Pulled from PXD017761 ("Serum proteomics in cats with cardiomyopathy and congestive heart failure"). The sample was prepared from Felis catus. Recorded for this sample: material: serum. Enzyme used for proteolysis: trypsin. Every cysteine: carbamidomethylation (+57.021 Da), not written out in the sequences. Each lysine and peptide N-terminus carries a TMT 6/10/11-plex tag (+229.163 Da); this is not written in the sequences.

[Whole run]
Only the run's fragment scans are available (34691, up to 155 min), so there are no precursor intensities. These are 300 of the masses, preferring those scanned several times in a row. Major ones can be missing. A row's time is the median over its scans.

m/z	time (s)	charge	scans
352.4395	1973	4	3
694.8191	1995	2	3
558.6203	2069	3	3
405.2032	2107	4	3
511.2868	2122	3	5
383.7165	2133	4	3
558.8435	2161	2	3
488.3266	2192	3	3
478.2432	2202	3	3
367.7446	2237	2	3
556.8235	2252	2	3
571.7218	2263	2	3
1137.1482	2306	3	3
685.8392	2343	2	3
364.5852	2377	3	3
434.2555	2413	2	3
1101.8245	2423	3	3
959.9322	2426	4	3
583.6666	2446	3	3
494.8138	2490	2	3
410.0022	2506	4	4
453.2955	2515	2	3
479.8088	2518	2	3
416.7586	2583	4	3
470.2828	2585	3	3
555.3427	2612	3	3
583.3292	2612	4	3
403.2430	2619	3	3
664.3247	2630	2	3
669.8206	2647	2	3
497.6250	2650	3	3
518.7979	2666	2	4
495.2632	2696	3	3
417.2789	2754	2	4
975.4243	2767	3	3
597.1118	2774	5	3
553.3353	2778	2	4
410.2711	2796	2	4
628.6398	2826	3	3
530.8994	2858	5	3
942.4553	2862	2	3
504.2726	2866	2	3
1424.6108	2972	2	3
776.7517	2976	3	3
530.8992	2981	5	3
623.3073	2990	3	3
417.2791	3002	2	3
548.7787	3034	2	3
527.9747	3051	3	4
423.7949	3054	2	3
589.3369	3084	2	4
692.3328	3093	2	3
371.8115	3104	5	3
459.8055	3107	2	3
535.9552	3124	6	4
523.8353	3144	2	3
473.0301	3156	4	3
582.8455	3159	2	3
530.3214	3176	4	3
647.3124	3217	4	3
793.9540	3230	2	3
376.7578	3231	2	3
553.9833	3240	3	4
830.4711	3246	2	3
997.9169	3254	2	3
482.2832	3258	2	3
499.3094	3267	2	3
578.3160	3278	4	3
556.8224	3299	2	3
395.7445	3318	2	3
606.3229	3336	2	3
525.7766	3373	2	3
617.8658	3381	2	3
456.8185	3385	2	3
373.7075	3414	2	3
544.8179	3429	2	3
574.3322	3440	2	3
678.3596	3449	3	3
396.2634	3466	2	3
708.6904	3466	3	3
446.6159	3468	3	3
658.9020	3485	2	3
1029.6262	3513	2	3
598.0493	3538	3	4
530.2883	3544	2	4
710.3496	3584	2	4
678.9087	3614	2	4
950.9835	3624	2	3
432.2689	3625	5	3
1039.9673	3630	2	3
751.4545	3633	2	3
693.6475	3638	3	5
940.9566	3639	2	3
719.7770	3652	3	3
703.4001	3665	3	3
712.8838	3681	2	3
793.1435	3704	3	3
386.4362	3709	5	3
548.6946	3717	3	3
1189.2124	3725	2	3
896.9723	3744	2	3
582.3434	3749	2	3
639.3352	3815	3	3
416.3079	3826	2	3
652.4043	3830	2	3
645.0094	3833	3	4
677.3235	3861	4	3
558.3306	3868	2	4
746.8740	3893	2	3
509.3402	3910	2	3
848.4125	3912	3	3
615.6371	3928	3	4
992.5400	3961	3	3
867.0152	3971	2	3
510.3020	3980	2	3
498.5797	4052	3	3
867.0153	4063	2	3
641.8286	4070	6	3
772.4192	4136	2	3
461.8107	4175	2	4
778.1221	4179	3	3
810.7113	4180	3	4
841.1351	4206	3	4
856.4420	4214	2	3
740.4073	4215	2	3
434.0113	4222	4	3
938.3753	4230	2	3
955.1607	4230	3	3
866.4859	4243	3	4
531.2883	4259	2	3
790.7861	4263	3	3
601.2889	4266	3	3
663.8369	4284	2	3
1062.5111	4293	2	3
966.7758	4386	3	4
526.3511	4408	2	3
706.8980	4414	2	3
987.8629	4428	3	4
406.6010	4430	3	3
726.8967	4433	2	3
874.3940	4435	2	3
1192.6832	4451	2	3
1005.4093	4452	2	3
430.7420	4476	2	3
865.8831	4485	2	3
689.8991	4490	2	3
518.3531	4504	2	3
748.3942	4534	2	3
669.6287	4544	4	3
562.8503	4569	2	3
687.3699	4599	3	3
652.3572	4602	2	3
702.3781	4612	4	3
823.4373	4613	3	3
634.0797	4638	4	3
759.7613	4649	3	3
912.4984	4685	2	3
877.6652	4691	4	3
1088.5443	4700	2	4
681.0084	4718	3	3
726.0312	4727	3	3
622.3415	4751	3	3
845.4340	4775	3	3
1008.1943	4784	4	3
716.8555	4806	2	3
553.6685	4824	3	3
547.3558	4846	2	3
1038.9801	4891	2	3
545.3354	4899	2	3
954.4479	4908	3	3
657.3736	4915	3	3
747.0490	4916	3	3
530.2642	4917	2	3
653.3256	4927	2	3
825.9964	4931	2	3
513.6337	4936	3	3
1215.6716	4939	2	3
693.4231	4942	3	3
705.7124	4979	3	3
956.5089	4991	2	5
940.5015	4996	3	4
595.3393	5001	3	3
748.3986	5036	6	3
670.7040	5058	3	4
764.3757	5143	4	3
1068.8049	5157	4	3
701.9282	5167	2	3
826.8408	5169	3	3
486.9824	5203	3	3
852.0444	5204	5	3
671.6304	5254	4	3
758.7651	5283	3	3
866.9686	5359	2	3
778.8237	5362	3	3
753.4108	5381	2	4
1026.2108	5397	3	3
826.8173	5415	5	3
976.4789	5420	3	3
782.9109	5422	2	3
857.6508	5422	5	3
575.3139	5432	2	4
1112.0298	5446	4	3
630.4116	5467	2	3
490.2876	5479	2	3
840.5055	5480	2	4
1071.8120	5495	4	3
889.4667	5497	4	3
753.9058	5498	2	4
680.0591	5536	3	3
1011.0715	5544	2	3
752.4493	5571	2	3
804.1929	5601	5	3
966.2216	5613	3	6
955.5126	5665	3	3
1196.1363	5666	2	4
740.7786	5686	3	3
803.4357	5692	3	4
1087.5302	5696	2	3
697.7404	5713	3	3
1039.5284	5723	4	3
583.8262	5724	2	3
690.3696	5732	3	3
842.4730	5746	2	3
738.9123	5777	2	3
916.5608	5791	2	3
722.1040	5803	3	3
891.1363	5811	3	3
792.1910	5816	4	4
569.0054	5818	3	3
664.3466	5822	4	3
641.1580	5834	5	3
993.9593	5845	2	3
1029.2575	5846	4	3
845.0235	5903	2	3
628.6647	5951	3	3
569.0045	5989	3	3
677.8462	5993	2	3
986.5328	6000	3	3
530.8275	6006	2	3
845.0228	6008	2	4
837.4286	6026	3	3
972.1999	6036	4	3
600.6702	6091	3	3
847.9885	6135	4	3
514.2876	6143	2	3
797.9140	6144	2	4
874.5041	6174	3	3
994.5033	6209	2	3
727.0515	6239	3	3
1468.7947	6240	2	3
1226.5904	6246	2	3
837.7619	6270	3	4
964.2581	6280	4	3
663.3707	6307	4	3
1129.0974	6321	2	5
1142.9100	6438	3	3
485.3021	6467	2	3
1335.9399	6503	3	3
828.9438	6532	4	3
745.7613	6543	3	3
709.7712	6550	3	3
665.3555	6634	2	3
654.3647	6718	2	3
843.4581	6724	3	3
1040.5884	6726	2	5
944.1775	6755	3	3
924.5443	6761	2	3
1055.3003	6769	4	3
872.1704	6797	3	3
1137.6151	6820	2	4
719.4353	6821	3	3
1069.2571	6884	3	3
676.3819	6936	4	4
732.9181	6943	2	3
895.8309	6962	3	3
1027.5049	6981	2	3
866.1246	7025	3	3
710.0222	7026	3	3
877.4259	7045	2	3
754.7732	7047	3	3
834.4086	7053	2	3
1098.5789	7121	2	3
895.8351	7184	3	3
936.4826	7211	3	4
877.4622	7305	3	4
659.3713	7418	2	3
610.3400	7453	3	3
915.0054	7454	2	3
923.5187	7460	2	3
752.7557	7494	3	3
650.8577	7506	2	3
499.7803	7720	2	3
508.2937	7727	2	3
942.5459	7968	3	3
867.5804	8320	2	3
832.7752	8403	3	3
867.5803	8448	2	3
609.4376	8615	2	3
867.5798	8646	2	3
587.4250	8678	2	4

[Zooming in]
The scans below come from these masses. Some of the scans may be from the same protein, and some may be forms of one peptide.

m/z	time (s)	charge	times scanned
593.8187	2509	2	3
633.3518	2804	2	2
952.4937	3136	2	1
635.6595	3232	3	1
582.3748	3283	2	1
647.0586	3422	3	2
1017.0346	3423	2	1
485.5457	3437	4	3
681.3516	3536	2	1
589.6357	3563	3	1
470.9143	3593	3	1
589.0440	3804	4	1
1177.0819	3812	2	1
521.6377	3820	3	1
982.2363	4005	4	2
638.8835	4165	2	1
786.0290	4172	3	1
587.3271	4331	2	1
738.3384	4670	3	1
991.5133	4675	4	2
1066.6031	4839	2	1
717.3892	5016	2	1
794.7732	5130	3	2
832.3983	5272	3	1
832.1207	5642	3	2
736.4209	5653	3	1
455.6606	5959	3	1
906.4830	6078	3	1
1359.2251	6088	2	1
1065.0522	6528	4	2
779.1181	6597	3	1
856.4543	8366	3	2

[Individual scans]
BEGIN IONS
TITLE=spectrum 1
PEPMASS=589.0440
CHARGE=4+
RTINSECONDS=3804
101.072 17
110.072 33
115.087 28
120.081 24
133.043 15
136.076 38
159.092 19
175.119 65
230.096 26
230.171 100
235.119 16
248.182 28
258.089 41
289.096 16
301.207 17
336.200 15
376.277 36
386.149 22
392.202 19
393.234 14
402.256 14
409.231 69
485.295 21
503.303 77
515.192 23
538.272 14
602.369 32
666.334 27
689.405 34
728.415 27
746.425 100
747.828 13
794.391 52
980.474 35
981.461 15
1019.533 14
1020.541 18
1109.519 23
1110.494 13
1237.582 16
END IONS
Interpretation: ATTVSGIPCQEWGAQEPHR
Reliability: almost certain, 99%
Close rivals: none close
From: Plasminogen (PLG, A0ABI7ZLQ3)
Peak labels: 101.072 = Q immonium, 110.072 = H immonium, 133.043 = C(cam) immonium, 159.092 = W immonium, 175.119 = y1, 230.096 = internal PC-28, 230.171 = cleaved tag, 235.119 = internal PH, 258.089 = internal PC, 289.096 = internal CQ, 301.207 = b1, 386.149 = internal PCQ, 392.202 = y3-17, 402.256 = b2, 409.231 = y3, 485.295 = b3-18, 503.303 = b3, 515.192 = internal PCQE, 538.272 = y4, 602.369 = b4, 666.334 = y5, 689.405 = b5, 728.415 = b6-18, 746.425 = b6, 747.828 = y12^2+, 794.391 = y7, 980.474 = y8, 1109.519 = y9, 1237.582 = y10

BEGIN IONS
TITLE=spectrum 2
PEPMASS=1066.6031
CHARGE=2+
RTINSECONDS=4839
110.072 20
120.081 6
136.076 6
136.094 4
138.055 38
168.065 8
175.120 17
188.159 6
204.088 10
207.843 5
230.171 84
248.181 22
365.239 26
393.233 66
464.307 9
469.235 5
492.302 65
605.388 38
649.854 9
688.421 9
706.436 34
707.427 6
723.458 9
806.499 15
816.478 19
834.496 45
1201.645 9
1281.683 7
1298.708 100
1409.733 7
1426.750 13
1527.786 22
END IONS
Interpretation: YVLTQPPSVSVSLGQTAR
Reliability: highly likely, 90%
Close rivals: none close
From: Ig-like domain-containing protein (A0ABI7YVX6)
Peak labels: 136.076 = Y immonium, 175.120 = y1, 230.171 = cleaved tag, 365.239 = a1, 393.233 = b1, 464.307 = a2, 492.302 = b2, 605.388 = b3, 649.854 = y13^2+, 688.421 = b4-18, 706.436 = b4, 806.499 = a5, 816.478 = b5-18, 834.496 = b5, 1201.645 = y12, 1281.683 = y13-17, 1298.708 = y13, 1409.733 = y14-17, 1426.750 = y14, 1527.786 = y15

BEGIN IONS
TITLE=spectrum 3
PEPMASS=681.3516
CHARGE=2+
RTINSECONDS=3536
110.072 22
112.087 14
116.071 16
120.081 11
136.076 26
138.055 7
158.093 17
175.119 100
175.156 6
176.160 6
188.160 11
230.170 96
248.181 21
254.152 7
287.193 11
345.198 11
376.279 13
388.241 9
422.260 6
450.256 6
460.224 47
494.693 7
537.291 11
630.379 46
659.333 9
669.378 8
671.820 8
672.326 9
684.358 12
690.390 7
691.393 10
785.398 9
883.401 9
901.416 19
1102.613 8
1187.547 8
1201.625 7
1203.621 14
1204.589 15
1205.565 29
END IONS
Interpretation: GYSFTTTAER
Reliability: almost certain, 99%
Close rivals: none close
From: Actin, cytoplasmic 1 (ACTB, A0ABI7WIJ4)
Peak labels: 112.087 = R-17 immonium, 120.081 = F immonium, 136.076 = Y immonium, 158.093 = y1-17, 175.119 = y1, 230.170 = cleaved tag, 287.193 = b1, 422.260 = a2, 450.256 = b2, 537.291 = b3, 684.358 = b4, 785.398 = b5

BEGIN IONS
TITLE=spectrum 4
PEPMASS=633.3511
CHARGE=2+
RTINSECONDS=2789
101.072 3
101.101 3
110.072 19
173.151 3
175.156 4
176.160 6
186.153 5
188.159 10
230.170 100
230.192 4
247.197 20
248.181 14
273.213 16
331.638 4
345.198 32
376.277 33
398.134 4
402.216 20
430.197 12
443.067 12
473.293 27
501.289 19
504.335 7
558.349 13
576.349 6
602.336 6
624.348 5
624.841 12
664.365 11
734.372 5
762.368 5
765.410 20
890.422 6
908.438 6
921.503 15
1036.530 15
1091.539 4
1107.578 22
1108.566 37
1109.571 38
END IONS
Interpretation: N(+0.98)GVTCQK
Reliability: almost certain, 99%
Close rivals: none close
From: Plasminogen (PLG, A0ABI7ZLQ3)
Peak labels: 101.072 = Q immonium, 230.170 = cleaved tag, 345.198 = b1, 376.277 = y1, 402.216 = b2, 473.293 = a3, 501.289 = b3, 504.335 = y2, 602.336 = b4, 624.348 = parent-18^2+, 624.841 = parent-17^2+, 664.365 = y3, 734.372 = a5, 762.368 = b5, 765.410 = y4, 890.422 = b6, 921.503 = y6

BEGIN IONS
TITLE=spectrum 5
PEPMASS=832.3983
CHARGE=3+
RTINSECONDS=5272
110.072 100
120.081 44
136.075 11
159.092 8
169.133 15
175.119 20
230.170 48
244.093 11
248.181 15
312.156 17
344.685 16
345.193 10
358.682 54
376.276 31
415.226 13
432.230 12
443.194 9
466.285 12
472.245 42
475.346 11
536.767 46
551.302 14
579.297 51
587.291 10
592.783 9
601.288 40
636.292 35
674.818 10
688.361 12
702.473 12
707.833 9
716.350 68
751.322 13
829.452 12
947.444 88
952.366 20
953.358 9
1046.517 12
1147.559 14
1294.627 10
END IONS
Interpretation: DSFHLNEEFTVPVDMMQAR
Reliability: highly likely, 90%
Close rivals: none close
From: Serpin domain-containing protein (SERPINF2, A0ABI8AJH7)
Peak labels: 110.072 = H immonium, 120.081 = F immonium, 175.119 = y1, 230.170 = cleaved tag, 244.093 = internal NE, 312.156 = internal PVD, 345.193 = b1, 358.682 = b4^2+, 415.226 = b5^2+, 432.230 = b2, 443.194 = internal PVDM, 472.245 = b6^2+, 536.767 = b7^2+, 551.302 = a3, 579.297 = b3, 601.288 = b8^2+, 636.292 = y5, 674.818 = b9^2+, 688.361 = a4, 716.350 = b4, 751.322 = y6, 947.444 = y8, 1046.517 = y9, 1147.559 = y10, 1294.627 = y11

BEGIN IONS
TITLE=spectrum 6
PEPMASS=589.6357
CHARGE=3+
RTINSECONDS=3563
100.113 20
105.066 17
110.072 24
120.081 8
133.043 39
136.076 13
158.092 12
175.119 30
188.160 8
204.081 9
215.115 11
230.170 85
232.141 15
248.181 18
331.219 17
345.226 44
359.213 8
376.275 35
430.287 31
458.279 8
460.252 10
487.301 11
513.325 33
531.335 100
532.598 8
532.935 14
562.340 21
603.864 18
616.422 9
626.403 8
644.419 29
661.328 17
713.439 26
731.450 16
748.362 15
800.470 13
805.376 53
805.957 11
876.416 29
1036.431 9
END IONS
Interpretation: TVTISCAGSSNDIGR
Reliability: almost certain, 99%
Close rivals: none close
From: Ig lambda variable (A0A291NHA0)
Peak labels: 133.043 = C(cam) immonium, 158.092 = y1-17, 175.119 = y1, 215.115 = y2-17, 230.170 = cleaved tag, 232.141 = y2, 331.219 = b1, 345.226 = y3, 430.287 = b2, 460.252 = y4, 513.325 = b3-18, 531.335 = b3, 616.422 = a4, 626.403 = b4-18, 644.419 = b4, 661.328 = y6, 713.439 = b5-18, 731.450 = b5, 748.362 = y7, 805.376 = y8, 876.416 = y9

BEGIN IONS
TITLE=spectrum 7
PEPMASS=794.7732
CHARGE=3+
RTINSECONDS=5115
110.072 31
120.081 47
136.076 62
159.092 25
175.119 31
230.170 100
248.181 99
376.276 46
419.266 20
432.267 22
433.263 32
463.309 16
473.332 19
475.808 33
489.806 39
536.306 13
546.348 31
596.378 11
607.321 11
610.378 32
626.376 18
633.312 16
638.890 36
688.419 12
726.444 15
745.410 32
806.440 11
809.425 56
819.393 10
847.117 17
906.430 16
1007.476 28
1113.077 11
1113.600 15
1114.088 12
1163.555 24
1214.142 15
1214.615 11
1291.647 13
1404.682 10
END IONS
Interpretation: DKYILQGVTSWGLGCAR
Reliability: almost certain, 99%
Close rivals: none close
From: Plasminogen (PLG, A0ABI7ZLQ3)
Peak labels: 136.076 = Y immonium, 159.092 = W immonium, 175.119 = y1, 230.170 = cleaved tag, 433.263 = b3^2+, 489.806 = b4^2+, 546.348 = b5^2+, 610.378 = b6^2+, 633.312 = y6, 638.890 = b7^2+, 688.419 = b8^2+, 819.393 = y7, 906.430 = y8, 1007.476 = y9, 1163.555 = y11

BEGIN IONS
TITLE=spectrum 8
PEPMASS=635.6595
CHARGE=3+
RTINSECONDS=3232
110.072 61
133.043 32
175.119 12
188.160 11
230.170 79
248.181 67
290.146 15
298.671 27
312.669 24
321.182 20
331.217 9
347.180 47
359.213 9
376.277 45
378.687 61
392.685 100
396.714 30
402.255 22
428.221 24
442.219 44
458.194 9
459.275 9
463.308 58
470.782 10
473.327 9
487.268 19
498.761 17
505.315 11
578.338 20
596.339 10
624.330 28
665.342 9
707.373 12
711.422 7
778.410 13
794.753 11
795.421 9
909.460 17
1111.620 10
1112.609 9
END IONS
Interpretation: EQHCVIMAEN(+0.98)SK
Reliability: almost certain, 99%
Close rivals: none close
From: Plasminogen (PLG, A0ABI7ZLQ3)
Peak labels: 110.072 = H immonium, 133.043 = C(cam) immonium, 230.170 = cleaved tag, 312.669 = b3^2+, 331.217 = a1, 359.213 = b1, 376.277 = y1, 392.685 = b4^2+, 442.219 = b5^2+, 459.275 = a2, 463.308 = y2, 487.268 = b2, 498.761 = b6^2+, 578.338 = y3, 596.339 = a3, 624.330 = b3, 707.373 = y4, 778.410 = y5, 909.460 = y6

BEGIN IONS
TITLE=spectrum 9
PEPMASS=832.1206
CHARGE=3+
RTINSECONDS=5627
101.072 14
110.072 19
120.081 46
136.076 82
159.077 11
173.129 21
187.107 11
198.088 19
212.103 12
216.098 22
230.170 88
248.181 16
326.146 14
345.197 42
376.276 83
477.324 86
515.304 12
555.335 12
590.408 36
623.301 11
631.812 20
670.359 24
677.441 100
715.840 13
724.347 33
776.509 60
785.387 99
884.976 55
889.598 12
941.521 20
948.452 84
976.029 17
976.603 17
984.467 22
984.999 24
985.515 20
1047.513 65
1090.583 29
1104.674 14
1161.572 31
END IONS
Interpretation: DPLDDYVNTQGASLVSLTK
Reliability: almost certain, 99%
Close rivals: none close
From: Plasminogen (PLG, A0ABI7ZLQ3)
Peak labels: 101.072 = Q immonium, 136.076 = Y immonium, 159.077 = internal AS, 187.107 = internal VS, 198.088 = internal NT-18, 216.098 = internal NT, 230.170 = cleaved tag, 345.197 = b1, 376.276 = y1, 477.324 = y2, 555.335 = b3, 590.408 = y3, 670.359 = b4, 677.441 = y4, 776.509 = y5, 785.387 = b5, 889.598 = y6, 948.452 = b6, 1047.513 = b7, 1104.674 = y9, 1161.572 = b8

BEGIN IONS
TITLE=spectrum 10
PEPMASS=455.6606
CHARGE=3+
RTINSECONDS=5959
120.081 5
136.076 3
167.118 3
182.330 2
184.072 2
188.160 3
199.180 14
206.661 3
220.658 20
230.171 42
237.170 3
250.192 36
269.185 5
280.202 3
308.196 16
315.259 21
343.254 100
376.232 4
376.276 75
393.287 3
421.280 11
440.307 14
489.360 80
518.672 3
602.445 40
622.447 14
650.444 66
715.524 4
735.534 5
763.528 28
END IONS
Interpretation: LPPLILLK
Reliability: almost certain, 99%
Close rivals: none close
From: Serpin domain-containing protein (SERPINF2, A0ABI8AJH7)
Peak labels: 230.171 = cleaved tag, 308.196 = internal PPL, 315.259 = a1, 343.254 = b1, 376.276 = y1, 421.280 = internal PPLI, 440.307 = b2, 489.360 = y2, 602.445 = y3, 622.447 = a4, 650.444 = b4, 715.524 = y4, 735.534 = a5, 763.528 = b5

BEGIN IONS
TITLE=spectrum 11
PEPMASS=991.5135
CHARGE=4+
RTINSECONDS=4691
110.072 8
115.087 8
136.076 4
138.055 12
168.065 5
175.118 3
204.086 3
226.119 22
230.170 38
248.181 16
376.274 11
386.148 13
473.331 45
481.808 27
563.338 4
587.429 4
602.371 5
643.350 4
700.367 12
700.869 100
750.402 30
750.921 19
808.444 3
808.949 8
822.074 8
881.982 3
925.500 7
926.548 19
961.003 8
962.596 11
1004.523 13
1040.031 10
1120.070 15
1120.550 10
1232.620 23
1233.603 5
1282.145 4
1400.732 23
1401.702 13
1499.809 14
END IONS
Interpretation: KLFDYCDVPQCASASFDCGKPQVEPK
Reliability: almost certain, 99%
Close rivals: none close
From: Plasminogen (PLG, A0ABI7ZLQ3)
Peak labels: 136.076 = Y immonium, 226.119 = internal PQ, 230.170 = cleaved tag, 376.274 = y1, 386.148 = internal PQC, 473.331 = y2, 481.808 = b4^2+, 563.338 = b5^2+, 587.429 = b1, 602.371 = y3, 643.350 = b6^2+, 700.869 = b7^2+, 750.402 = b8^2+, 750.921 = y9^2+, 808.444 = y10^2+, 822.074 = y18^3+, 881.982 = y11^2+, 925.500 = y12^2+, 926.548 = y6, 961.003 = y13^2+, 962.596 = b4, 1004.523 = y14^2+, 1040.031 = y15^2+, 1120.070 = y16^2+, 1232.620 = y18^2+, 1282.145 = y19^2+, 1400.732 = b7, 1499.809 = b8

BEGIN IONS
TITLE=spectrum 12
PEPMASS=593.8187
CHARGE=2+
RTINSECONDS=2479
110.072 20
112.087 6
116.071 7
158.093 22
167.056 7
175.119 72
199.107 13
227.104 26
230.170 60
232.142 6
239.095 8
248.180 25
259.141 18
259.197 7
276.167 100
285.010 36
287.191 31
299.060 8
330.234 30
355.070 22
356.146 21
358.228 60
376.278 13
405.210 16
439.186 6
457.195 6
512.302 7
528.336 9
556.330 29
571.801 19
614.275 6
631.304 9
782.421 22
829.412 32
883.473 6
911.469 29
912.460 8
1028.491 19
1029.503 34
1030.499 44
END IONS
Interpretation: GAPTPEETR
Reliability: almost certain, 99%
Close rivals: none close
From: Serpin domain-containing protein (SERPINF2, A0ABI8AJH7)
Peak labels: 112.087 = R-17 immonium, 158.093 = y1-17, 175.119 = y1, 199.107 = internal PT, 227.104 = internal PE, 230.170 = cleaved tag, 259.141 = y2-17, 259.197 = a1, 276.167 = y2, 287.191 = b1, 330.234 = a2, 356.146 = internal PEE, 358.228 = b2, 405.210 = y3, 457.195 = internal TPEE, 528.336 = a4, 556.330 = b4, 614.275 = y5-17, 631.304 = y5, 782.421 = b6, 829.412 = y7, 883.473 = a7, 911.469 = b7

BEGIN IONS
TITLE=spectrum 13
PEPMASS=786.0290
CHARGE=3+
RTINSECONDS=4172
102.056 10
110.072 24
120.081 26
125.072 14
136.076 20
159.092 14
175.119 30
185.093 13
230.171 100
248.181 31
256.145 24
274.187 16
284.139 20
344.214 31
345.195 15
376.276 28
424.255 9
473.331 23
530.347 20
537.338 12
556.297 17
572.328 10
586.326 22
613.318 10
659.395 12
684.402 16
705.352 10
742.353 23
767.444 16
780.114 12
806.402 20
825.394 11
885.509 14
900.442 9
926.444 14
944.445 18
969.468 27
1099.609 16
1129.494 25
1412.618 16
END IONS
Interpretation: NPDGETTPWCYTTNSEVR
Reliability: almost certain, 99%
Close rivals: none close
From: Plasminogen (PLG, A0ABI7ZLQ3)
Peak labels: 102.056 = E immonium, 136.076 = Y immonium, 159.092 = W immonium, 175.119 = y1, 230.171 = cleaved tag, 274.187 = y2, 344.214 = b1, 556.297 = b3, 613.318 = b4, 705.352 = y6, 742.353 = b5, 806.402 = y7, 825.394 = b6-18, 926.444 = b7-18, 944.445 = b7, 969.468 = y8, 1129.494 = y9, 1412.618 = y11

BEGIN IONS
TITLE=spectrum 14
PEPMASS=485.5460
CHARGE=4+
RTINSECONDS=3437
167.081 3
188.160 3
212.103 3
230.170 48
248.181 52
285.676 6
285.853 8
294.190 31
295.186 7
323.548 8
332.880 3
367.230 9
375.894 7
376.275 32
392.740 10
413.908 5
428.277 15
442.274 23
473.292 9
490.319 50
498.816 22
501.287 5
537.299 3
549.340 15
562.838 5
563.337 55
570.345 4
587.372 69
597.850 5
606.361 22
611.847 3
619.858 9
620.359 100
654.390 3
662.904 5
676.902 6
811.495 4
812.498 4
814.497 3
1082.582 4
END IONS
Interpretation: TVLRDEIIAWHK
Reliability: more likely than not, 75%
Close rivals: none close
From: Transformation/transcription domain associated protein (TRRAP, A0ABI7WBC1), if the peptide is right
Peak labels: 230.170 = cleaved tag, 295.186 = y5^3+, 332.880 = y6^3+, 375.894 = y7^3+, 376.275 = y1, 442.274 = y5^2+, 498.816 = y6^2+, 563.337 = y7^2+, 611.847 = y8-18^2+, 814.497 = b5

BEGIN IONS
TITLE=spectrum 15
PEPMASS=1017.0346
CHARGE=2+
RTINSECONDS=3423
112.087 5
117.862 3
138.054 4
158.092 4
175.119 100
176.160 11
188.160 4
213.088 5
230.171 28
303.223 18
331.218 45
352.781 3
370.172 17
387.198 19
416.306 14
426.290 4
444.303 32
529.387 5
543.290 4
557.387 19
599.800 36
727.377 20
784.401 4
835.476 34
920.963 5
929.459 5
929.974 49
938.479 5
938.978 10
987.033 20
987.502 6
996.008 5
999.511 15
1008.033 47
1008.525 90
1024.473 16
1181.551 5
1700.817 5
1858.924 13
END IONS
Interpretation: TIIYDNSNRPSGVPDR
Reliability: almost certain, 99%
Close rivals: none close
From: Ig lambda variable (A0A291NH89)
Peak labels: 112.087 = R-17 immonium, 158.092 = y1-17, 175.119 = y1, 213.088 = internal PD, 230.171 = cleaved tag, 303.223 = a1, 331.218 = b1, 370.172 = y3-17, 387.198 = y3, 416.306 = a2, 426.290 = b2-18, 444.303 = b2, 529.387 = a3, 543.290 = y5, 557.387 = b3, 599.800 = y11^2+, 727.377 = y7, 835.476 = b5, 929.974 = b15^2+, 1008.033 = parent-18^2+, 1008.525 = parent-17^2+

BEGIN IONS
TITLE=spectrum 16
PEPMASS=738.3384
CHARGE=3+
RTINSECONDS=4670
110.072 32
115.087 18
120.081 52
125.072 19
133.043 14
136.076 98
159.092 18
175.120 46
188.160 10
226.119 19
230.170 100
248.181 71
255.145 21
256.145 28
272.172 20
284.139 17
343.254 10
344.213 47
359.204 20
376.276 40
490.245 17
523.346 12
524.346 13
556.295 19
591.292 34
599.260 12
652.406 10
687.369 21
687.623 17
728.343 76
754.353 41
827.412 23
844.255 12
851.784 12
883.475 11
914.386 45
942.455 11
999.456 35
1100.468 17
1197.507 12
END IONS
Interpretation: NPDGDVNGP(+15.99)WCYTMSPR selected as M+2
Reliability: more likely than not, 80%
Close rivals: none close
From: Plasminogen (PLG, A0ABI7ZLQ3), if the peptide is right
Peak labels: 133.043 = C(cam) immonium, 136.076 = Y immonium, 159.092 = W immonium, 175.120 = y1, 230.170 = cleaved tag, 255.145 = y2-17, 272.172 = y2, 344.213 = b1, 359.204 = y3, 490.245 = y4, 556.295 = b3, 591.292 = y5, 728.343 = b5, 754.353 = y6, 827.412 = b6, 914.386 = y7, 1100.468 = y8

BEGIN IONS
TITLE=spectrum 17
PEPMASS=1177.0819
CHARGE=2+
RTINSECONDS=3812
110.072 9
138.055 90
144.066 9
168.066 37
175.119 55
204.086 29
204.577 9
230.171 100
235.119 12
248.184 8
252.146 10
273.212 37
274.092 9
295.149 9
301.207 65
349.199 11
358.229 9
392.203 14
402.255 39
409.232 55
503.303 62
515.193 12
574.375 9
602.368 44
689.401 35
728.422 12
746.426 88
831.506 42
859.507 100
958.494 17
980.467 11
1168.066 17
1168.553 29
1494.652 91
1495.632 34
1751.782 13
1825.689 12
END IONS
Same neutral mass as scan 1, in a different charge state and at about the same time. Recurring here: scan 1's b2, b3, b4, b5, b6, y1, y3 and y8.
Interpretation: ATTVSGIPCQEWGAQEPHR
Reliability: almost certain, 99%
Close rivals: none close
From: Plasminogen (PLG, A0ABI7ZLQ3)
Peak labels: 110.072 = H immonium, 175.119 = y1, 230.171 = cleaved tag, 235.119 = internal PH, 273.212 = a1, 295.149 = y2-17, 301.207 = b1, 392.203 = y3-17, 402.255 = b2, 409.232 = y3, 503.303 = b3, 515.193 = internal PCQE, 574.375 = a4, 602.368 = b4, 689.401 = b5, 728.422 = b6-18, 746.426 = b6, 859.507 = b7, 980.467 = y8, 1168.066 = parent-18^2+, 1168.553 = parent-17^2+, 1494.652 = y12, 1751.782 = y15

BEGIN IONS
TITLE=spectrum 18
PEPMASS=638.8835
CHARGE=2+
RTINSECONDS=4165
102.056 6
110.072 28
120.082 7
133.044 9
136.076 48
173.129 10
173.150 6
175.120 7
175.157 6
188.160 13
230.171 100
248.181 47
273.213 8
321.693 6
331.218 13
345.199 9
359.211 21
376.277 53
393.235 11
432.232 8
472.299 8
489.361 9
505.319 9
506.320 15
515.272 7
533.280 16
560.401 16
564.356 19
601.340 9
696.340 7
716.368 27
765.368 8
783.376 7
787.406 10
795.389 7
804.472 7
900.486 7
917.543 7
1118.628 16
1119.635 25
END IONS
Interpretation: ELEDALK selected as M+1
Reliability: almost certain, 99%
Close rivals: none close
From: Complement component C7 (C7, A0ABI7YWA4)
Peak labels: 102.056 = E immonium, 230.171 = cleaved tag, 331.218 = a1, 359.211 = b1, 376.277 = y1, 472.299 = b2, 489.361 = y2, 560.401 = y3, 601.340 = b3, 716.368 = b4, 787.406 = b5, 804.472 = y5, 900.486 = b6, 917.543 = y6

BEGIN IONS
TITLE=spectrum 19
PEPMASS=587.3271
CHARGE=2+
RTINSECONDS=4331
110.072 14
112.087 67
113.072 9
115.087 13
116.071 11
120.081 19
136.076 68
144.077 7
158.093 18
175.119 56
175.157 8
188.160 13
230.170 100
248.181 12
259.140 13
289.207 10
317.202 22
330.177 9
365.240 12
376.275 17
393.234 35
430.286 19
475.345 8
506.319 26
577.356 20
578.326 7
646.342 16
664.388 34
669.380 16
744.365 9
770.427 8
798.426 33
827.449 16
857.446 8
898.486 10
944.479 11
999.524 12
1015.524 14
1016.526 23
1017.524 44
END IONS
Interpretation: SLFSYATR
Reliability: almost certain, 99%
Close rivals: none close
From: Pentraxin family member (CRP, A0ABI7XJI2)
Peak labels: 112.087 = R-17 immonium, 120.081 = F immonium, 136.076 = Y immonium, 158.093 = y1-17, 175.119 = y1, 230.170 = cleaved tag, 259.140 = y2-17, 289.207 = a1, 317.202 = b1, 330.177 = y3-17, 430.286 = b2, 577.356 = b3, 578.326 = parent-18^2+, 664.388 = b4, 744.365 = y6, 827.449 = b5, 857.446 = y7, 898.486 = b6, 999.524 = b7

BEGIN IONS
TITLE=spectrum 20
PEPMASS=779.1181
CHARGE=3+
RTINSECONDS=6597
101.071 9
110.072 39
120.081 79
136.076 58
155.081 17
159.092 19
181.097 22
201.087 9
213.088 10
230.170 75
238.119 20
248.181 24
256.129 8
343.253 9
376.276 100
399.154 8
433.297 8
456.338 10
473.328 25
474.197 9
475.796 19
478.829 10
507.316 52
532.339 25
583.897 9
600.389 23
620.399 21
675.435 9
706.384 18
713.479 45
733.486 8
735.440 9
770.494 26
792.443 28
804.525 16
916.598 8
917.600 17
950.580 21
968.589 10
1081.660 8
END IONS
Interpretation: ISGLLGPTLYAEVGDIMK
Reliability: almost certain, 99%
Close rivals: none close
From: F5/8 type C domain-containing protein (F5, A0ABI7W9T0)
Peak labels: 136.076 = Y immonium, 155.081 = internal GP, 201.087 = internal AE, 230.170 = cleaved tag, 238.119 = internal GPT-18, 256.129 = internal GPT, 343.253 = b1, 376.276 = y1, 507.316 = y2, 600.389 = b4, 620.399 = y3, 713.479 = b5, 770.494 = b6, 792.443 = y5, 950.580 = b8-18, 968.589 = b8

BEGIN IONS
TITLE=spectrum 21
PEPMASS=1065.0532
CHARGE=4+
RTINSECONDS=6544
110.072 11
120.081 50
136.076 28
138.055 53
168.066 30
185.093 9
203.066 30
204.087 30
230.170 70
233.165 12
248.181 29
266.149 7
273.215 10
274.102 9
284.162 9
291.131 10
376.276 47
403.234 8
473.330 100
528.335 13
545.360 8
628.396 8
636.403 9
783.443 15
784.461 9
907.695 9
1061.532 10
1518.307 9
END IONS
Interpretation: no peptide assigned

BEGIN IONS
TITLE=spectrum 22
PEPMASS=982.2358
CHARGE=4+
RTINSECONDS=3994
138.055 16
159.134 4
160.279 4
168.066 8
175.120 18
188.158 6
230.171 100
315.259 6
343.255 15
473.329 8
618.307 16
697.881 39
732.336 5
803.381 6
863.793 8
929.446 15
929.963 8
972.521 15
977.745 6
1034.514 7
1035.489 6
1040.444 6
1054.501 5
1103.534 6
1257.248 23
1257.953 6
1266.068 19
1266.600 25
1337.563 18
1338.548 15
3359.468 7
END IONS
Interpretation: WSDNAPHKPNYSPDKYPAEGLEENYCR selected as M+1
Reliability: highly likely, 85%
Close rivals: none close
From: Plasminogen (PLG, A0ABI7ZLQ3)
Peak labels: 175.120 = y1, 230.171 = cleaved tag, 618.307 = b3, 697.881 = b8^2+, 803.381 = b5, 929.446 = y13^2+, 977.745 = parent-17^4+, 1034.514 = b14^2+, 1035.489 = y15^2+, 1040.444 = y8, 1266.068 = y19^2+, 1337.563 = y11

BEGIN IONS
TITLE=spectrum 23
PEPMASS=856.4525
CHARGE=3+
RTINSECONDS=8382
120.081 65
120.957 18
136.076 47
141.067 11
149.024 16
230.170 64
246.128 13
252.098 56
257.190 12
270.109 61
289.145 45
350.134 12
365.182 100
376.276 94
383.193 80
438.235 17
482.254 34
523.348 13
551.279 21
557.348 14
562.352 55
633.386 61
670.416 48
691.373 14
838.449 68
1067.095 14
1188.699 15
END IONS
Interpretation: no peptide assigned

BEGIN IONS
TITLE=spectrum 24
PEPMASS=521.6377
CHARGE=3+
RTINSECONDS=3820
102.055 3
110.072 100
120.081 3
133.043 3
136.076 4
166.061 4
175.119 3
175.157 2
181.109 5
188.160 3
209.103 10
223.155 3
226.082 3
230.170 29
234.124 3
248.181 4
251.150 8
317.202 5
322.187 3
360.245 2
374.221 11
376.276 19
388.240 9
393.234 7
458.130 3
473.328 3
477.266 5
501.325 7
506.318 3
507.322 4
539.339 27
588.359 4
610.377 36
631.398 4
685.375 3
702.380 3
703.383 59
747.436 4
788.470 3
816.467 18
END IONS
Interpretation: MAVERELEK
Reliability: more likely than not, 70%
Close rivals: none close
From: peptidylprolyl isomerase (PPWD1, A0ABI7ZIS0), if the peptide is right
Peak labels: 102.055 = E immonium, 230.170 = cleaved tag, 374.221 = y4^2+, 376.276 = y1, 747.436 = y4, 788.470 = a5, 816.467 = b5

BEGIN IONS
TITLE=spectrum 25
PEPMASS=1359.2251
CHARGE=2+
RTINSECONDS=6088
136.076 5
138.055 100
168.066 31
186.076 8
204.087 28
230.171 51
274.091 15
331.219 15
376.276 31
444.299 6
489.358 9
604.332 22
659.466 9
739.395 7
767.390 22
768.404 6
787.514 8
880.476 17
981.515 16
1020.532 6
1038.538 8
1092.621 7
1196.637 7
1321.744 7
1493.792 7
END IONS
Interpretation: TLCYITGWGDTQGTFGAGLLK
Reliability: almost certain, 99%
Close rivals: none close
From: Plasminogen (PLG, A0ABI7ZLQ3)
Peak labels: 136.076 = Y immonium, 230.171 = cleaved tag, 331.219 = b1, 376.276 = y1, 444.299 = b2, 489.358 = y2, 604.332 = b3, 659.466 = y4, 739.395 = a4, 767.390 = b4, 787.514 = y6, 880.476 = b5, 981.515 = b6, 1020.532 = b7-18, 1038.538 = b7, 1321.744 = y11, 1493.792 = y13

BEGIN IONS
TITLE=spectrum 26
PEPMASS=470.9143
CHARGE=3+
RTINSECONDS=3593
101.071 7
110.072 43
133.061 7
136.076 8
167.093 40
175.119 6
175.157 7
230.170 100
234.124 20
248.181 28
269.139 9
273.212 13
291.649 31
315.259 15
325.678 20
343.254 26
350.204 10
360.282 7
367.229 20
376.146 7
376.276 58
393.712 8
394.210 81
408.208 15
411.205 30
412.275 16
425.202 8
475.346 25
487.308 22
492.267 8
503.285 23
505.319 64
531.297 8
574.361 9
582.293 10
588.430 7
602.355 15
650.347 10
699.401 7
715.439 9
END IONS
Interpretation: unassigned

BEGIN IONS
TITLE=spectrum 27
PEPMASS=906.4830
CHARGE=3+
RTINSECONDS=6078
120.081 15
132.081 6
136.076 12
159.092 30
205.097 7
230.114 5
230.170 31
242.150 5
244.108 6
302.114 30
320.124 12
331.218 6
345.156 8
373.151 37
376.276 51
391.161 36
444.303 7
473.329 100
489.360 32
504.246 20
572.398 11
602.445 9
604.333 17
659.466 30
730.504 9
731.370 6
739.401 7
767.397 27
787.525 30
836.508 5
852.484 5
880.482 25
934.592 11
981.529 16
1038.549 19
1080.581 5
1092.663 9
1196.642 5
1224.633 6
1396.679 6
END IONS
The same neutral mass as scan 25, at another charge and at about the same time. Recurring here: scan 25's b4, b5, b6, b7, y1, y2, y4 and y6.
Interpretation: TLCYITGWGDTQGTFGAGLLK
Reliability: almost certain, 99%
Close rivals: none close
From: Plasminogen (PLG, A0ABI7ZLQ3)
Peak labels: 120.081 = F immonium, 136.076 = Y immonium, 159.092 = W immonium, 205.097 = internal FG, 230.114 = internal TQ, 230.170 = cleaved tag, 242.150 = internal AGL, 244.108 = internal GW, 331.218 = b1, 345.156 = internal TGW, 376.276 = y1, 444.303 = b2, 489.360 = y2, 602.445 = y3, 604.333 = b3, 659.466 = y4, 730.504 = y5, 739.401 = a4, 767.397 = b4, 787.525 = y6, 852.484 = a5, 880.482 = b5, 934.592 = y7, 981.529 = b6, 1038.549 = b7, 1092.663 = y9, 1196.642 = a8, 1224.633 = b8, 1396.679 = b10

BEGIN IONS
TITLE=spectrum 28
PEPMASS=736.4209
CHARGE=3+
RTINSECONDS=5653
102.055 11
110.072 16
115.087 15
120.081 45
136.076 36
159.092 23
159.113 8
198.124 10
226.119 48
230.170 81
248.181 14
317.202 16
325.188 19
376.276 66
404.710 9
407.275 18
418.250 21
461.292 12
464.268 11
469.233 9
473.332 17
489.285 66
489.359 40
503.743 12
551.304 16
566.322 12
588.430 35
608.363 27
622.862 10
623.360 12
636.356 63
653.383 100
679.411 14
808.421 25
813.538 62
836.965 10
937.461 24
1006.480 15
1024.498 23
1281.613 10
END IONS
Interpretation: YASWAESVTGLPQVIK
Reliability: almost certain, 99%
Close rivals: none close
From: Complement component C7 (C7, A0ABI7YWA4)
Peak labels: 102.055 = E immonium, 136.076 = Y immonium, 159.092 = W immonium, 230.170 = cleaved tag, 325.188 = internal PQV, 376.276 = y1, 407.275 = y5^2+, 464.268 = b2, 489.359 = y2, 551.304 = b3, 588.430 = y3, 808.421 = b5, 813.538 = y5, 937.461 = b6, 1006.480 = b7-18, 1024.498 = b7, 1281.613 = b10

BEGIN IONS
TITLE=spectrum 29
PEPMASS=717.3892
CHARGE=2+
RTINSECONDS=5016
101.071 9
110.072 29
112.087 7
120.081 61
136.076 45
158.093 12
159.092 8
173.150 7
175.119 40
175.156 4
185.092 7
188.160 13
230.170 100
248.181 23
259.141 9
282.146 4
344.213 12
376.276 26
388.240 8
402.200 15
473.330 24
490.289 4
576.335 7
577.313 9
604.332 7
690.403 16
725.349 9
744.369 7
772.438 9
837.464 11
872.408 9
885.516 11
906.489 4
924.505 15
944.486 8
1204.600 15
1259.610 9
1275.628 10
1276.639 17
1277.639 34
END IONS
Compared with scan 19, the neutral mass is about 260.12 Da heavier. The peaks in common include that scan's y1 and y6. Moved by the same mass: that scan's b1 to 577.313 (b3 here), b2 to 690.403 (b4 here), b3 to 837.464 (b5 here), b4 to 924.505 (b6 here).
Interpretation: PYSLFSYATR
Reliability: almost certain, 99%
Close rivals: none close
From: Pentraxin family member (CRP, A0ABI7XJI2)
Peak labels: 112.087 = R-17 immonium, 120.081 = F immonium, 136.076 = Y immonium, 158.093 = y1-17, 175.119 = y1, 230.170 = cleaved tag, 259.141 = y2-17, 490.289 = b2, 577.313 = b3, 690.403 = b4, 744.369 = y6, 837.464 = b5, 906.489 = b6-18, 924.505 = b6, 944.486 = y8

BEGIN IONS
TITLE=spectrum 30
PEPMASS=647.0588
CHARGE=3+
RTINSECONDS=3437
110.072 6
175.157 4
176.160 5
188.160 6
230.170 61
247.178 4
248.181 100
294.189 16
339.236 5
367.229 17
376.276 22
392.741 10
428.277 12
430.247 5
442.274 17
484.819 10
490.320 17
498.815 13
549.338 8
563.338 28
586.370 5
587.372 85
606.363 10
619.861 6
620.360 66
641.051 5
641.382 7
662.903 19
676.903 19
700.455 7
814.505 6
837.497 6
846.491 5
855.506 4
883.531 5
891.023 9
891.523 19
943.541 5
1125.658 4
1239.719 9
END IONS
Interpretation: TVLRDEIIAWHK
Reliability: highly likely, 90%
Close rivals: none close
From: Transformation/transcription domain associated protein (TRRAP, A0ABI7WBC1)
Peak labels: 110.072 = H immonium, 230.170 = cleaved tag, 376.276 = y1, 442.274 = y5^2+, 498.815 = y6^2+, 563.338 = y7^2+, 641.051 = parent-18^3+, 641.382 = parent-17^3+, 814.505 = b5, 883.531 = y5, 943.541 = b6, 1125.658 = y7

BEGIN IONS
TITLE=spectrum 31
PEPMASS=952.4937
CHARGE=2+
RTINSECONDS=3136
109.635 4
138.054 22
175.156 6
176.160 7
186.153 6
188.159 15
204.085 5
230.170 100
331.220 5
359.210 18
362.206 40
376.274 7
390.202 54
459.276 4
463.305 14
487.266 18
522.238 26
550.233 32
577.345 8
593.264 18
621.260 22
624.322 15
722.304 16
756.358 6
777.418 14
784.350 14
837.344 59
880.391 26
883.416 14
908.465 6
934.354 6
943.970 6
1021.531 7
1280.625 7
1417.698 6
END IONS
Against scan 8, this peptide measures about 0.98 Da lighter. Recurring here: that scan's b1, b2, b3, y1 and y2. Shifted by that mass: that scan's y3 to 577.345, y5 to 777.418, y6 to 908.465.
Interpretation: EQHCVIMAENSK
Reliability: almost certain, 99%
Close rivals: none close
From: Plasminogen (PLG, A0ABI7ZLQ3)
Peak labels: 331.220 = a1, 359.210 = b1, 376.274 = y1, 459.276 = a2, 463.305 = y2, 487.266 = b2, 577.345 = y3, 624.322 = b3, 756.358 = a4, 777.418 = y5, 784.350 = b4, 883.416 = b5, 908.465 = y6, 943.970 = parent-17^2+, 1021.531 = y7, 1280.625 = y9, 1417.698 = y10

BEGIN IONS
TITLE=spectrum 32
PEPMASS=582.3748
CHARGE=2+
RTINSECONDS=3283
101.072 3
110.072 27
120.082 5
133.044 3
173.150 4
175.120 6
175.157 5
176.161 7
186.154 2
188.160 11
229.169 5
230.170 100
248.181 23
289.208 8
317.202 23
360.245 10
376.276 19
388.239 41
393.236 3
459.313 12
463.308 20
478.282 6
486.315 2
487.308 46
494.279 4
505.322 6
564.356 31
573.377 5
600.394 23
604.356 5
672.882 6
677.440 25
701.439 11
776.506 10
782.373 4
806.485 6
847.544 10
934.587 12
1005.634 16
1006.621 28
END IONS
Interpretation: SAVITSK
Reliability: almost certain, 99%
Close rivals: none close
From: Plasminogen (PLG, A0ABI7ZLQ3)
Peak labels: 230.170 = cleaved tag, 289.208 = a1, 317.202 = b1, 360.245 = a2, 376.276 = y1, 388.239 = b2, 459.313 = a3, 463.308 = y2, 487.308 = b3, 564.356 = y3, 600.394 = b4, 677.440 = y4, 701.439 = b5, 776.506 = y5, 847.544 = y6

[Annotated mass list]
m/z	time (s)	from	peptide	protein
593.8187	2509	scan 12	GAPTPEETR	SERPINF2
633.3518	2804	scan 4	N(+0.98)GVTCQK	PLG
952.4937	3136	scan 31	EQHCVIMAENSK	PLG
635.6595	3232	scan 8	EQHCVIMAEN(+0.98)SK	PLG
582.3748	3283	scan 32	SAVITSK	PLG
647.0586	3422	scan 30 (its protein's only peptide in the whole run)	TVLRDEIIAWHK	TRRAP (rests on one peptide)
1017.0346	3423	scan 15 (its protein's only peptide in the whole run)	TIIYDNSNRPSGVPDR	Ig lambda variable (A0A291NH89) (rests on one peptide)
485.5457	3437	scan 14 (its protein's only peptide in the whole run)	TVLRDEIIAWHK (uncertain)	TRRAP, if the peptide is right (rests on one peptide)
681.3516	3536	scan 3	GYSFTTTAER	ACTB
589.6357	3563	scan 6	TVTISCAGSSNDIGR	Ig lambda variable (A0A291NHA0)
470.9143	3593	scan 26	unknown	-
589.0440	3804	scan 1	ATTVSGIPCQEWGAQEPHR	PLG
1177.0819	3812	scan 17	ATTVSGIPCQEWGAQEPHR	PLG
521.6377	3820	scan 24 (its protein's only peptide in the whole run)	MAVERELEK (uncertain)	PPWD1, if the peptide is right (rests on one peptide)
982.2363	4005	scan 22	WSDNAPHKPNYSPDKYPAEGLEENYCR selected as M+1	PLG
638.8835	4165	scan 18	ELEDALK selected as M+1	Complement component C7 (A0ABI7YWA4)
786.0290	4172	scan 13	NPDGETTPWCYTTNSEVR	PLG
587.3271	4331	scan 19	SLFSYATR	CRP
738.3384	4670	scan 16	NPDGDVNGP(+15.99)WCYTMSPR selected as M+2 (uncertain)	PLG, if the peptide is right
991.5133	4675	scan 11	KLFDYCDVPQCASASFDCGKPQVEPK	PLG
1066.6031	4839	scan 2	YVLTQPPSVSVSLGQTAR	Ig-like domain-containing protein (A0ABI7YVX6)
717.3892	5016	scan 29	PYSLFSYATR	CRP
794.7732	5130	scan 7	DKYILQGVTSWGLGCAR	PLG
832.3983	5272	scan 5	DSFHLNEEFTVPVDMMQAR	SERPINF2
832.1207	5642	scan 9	DPLDDYVNTQGASLVSLTK	PLG
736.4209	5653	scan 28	YASWAESVTGLPQVIK	Complement component C7 (A0ABI7YWA4)
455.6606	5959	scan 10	LPPLILLK	SERPINF2
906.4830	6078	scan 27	TLCYITGWGDTQGTFGAGLLK	PLG
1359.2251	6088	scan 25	TLCYITGWGDTQGTFGAGLLK	PLG
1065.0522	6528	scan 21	unknown	-
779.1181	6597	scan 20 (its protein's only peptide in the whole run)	ISGLLGPTLYAEVGDIMK	F5/8 type C domain-containing protein (A0ABI7W9T0) (rests on one peptide)
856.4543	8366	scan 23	unknown	-

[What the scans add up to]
- Scans 1, 4, 7, 8, 9, 11, 13, 17, 22, 25, 27, 31 and 32: 10 peptides of Plasminogen (PLG, A0ABI7ZLQ3). These scans cover residues 20-38, 70-81, 120-153, 326-343, 496-514, 552-577, 676-682, 699-719 and 772-788 of its 812 residues. Scan 16 may belong here too.
- Scans 5, 10 and 12: 3 peptides of Serpin domain-containing protein (SERPINF2, A0ABI8AJH7). These scans cover residues 52-59, 80-88 and 261-279 of its 499 residues.
- Scans 18 and 28: 2 peptides of Complement component C7 (C7, A0ABI7YWA4). These scans cover residues 376-382 and 424-439 of its 893 residues.
- Scans 19 and 29: 2 peptides of Pentraxin family member (CRP, A0ABI7XJI2). These scans cover residues 65-74 of its 223 residues.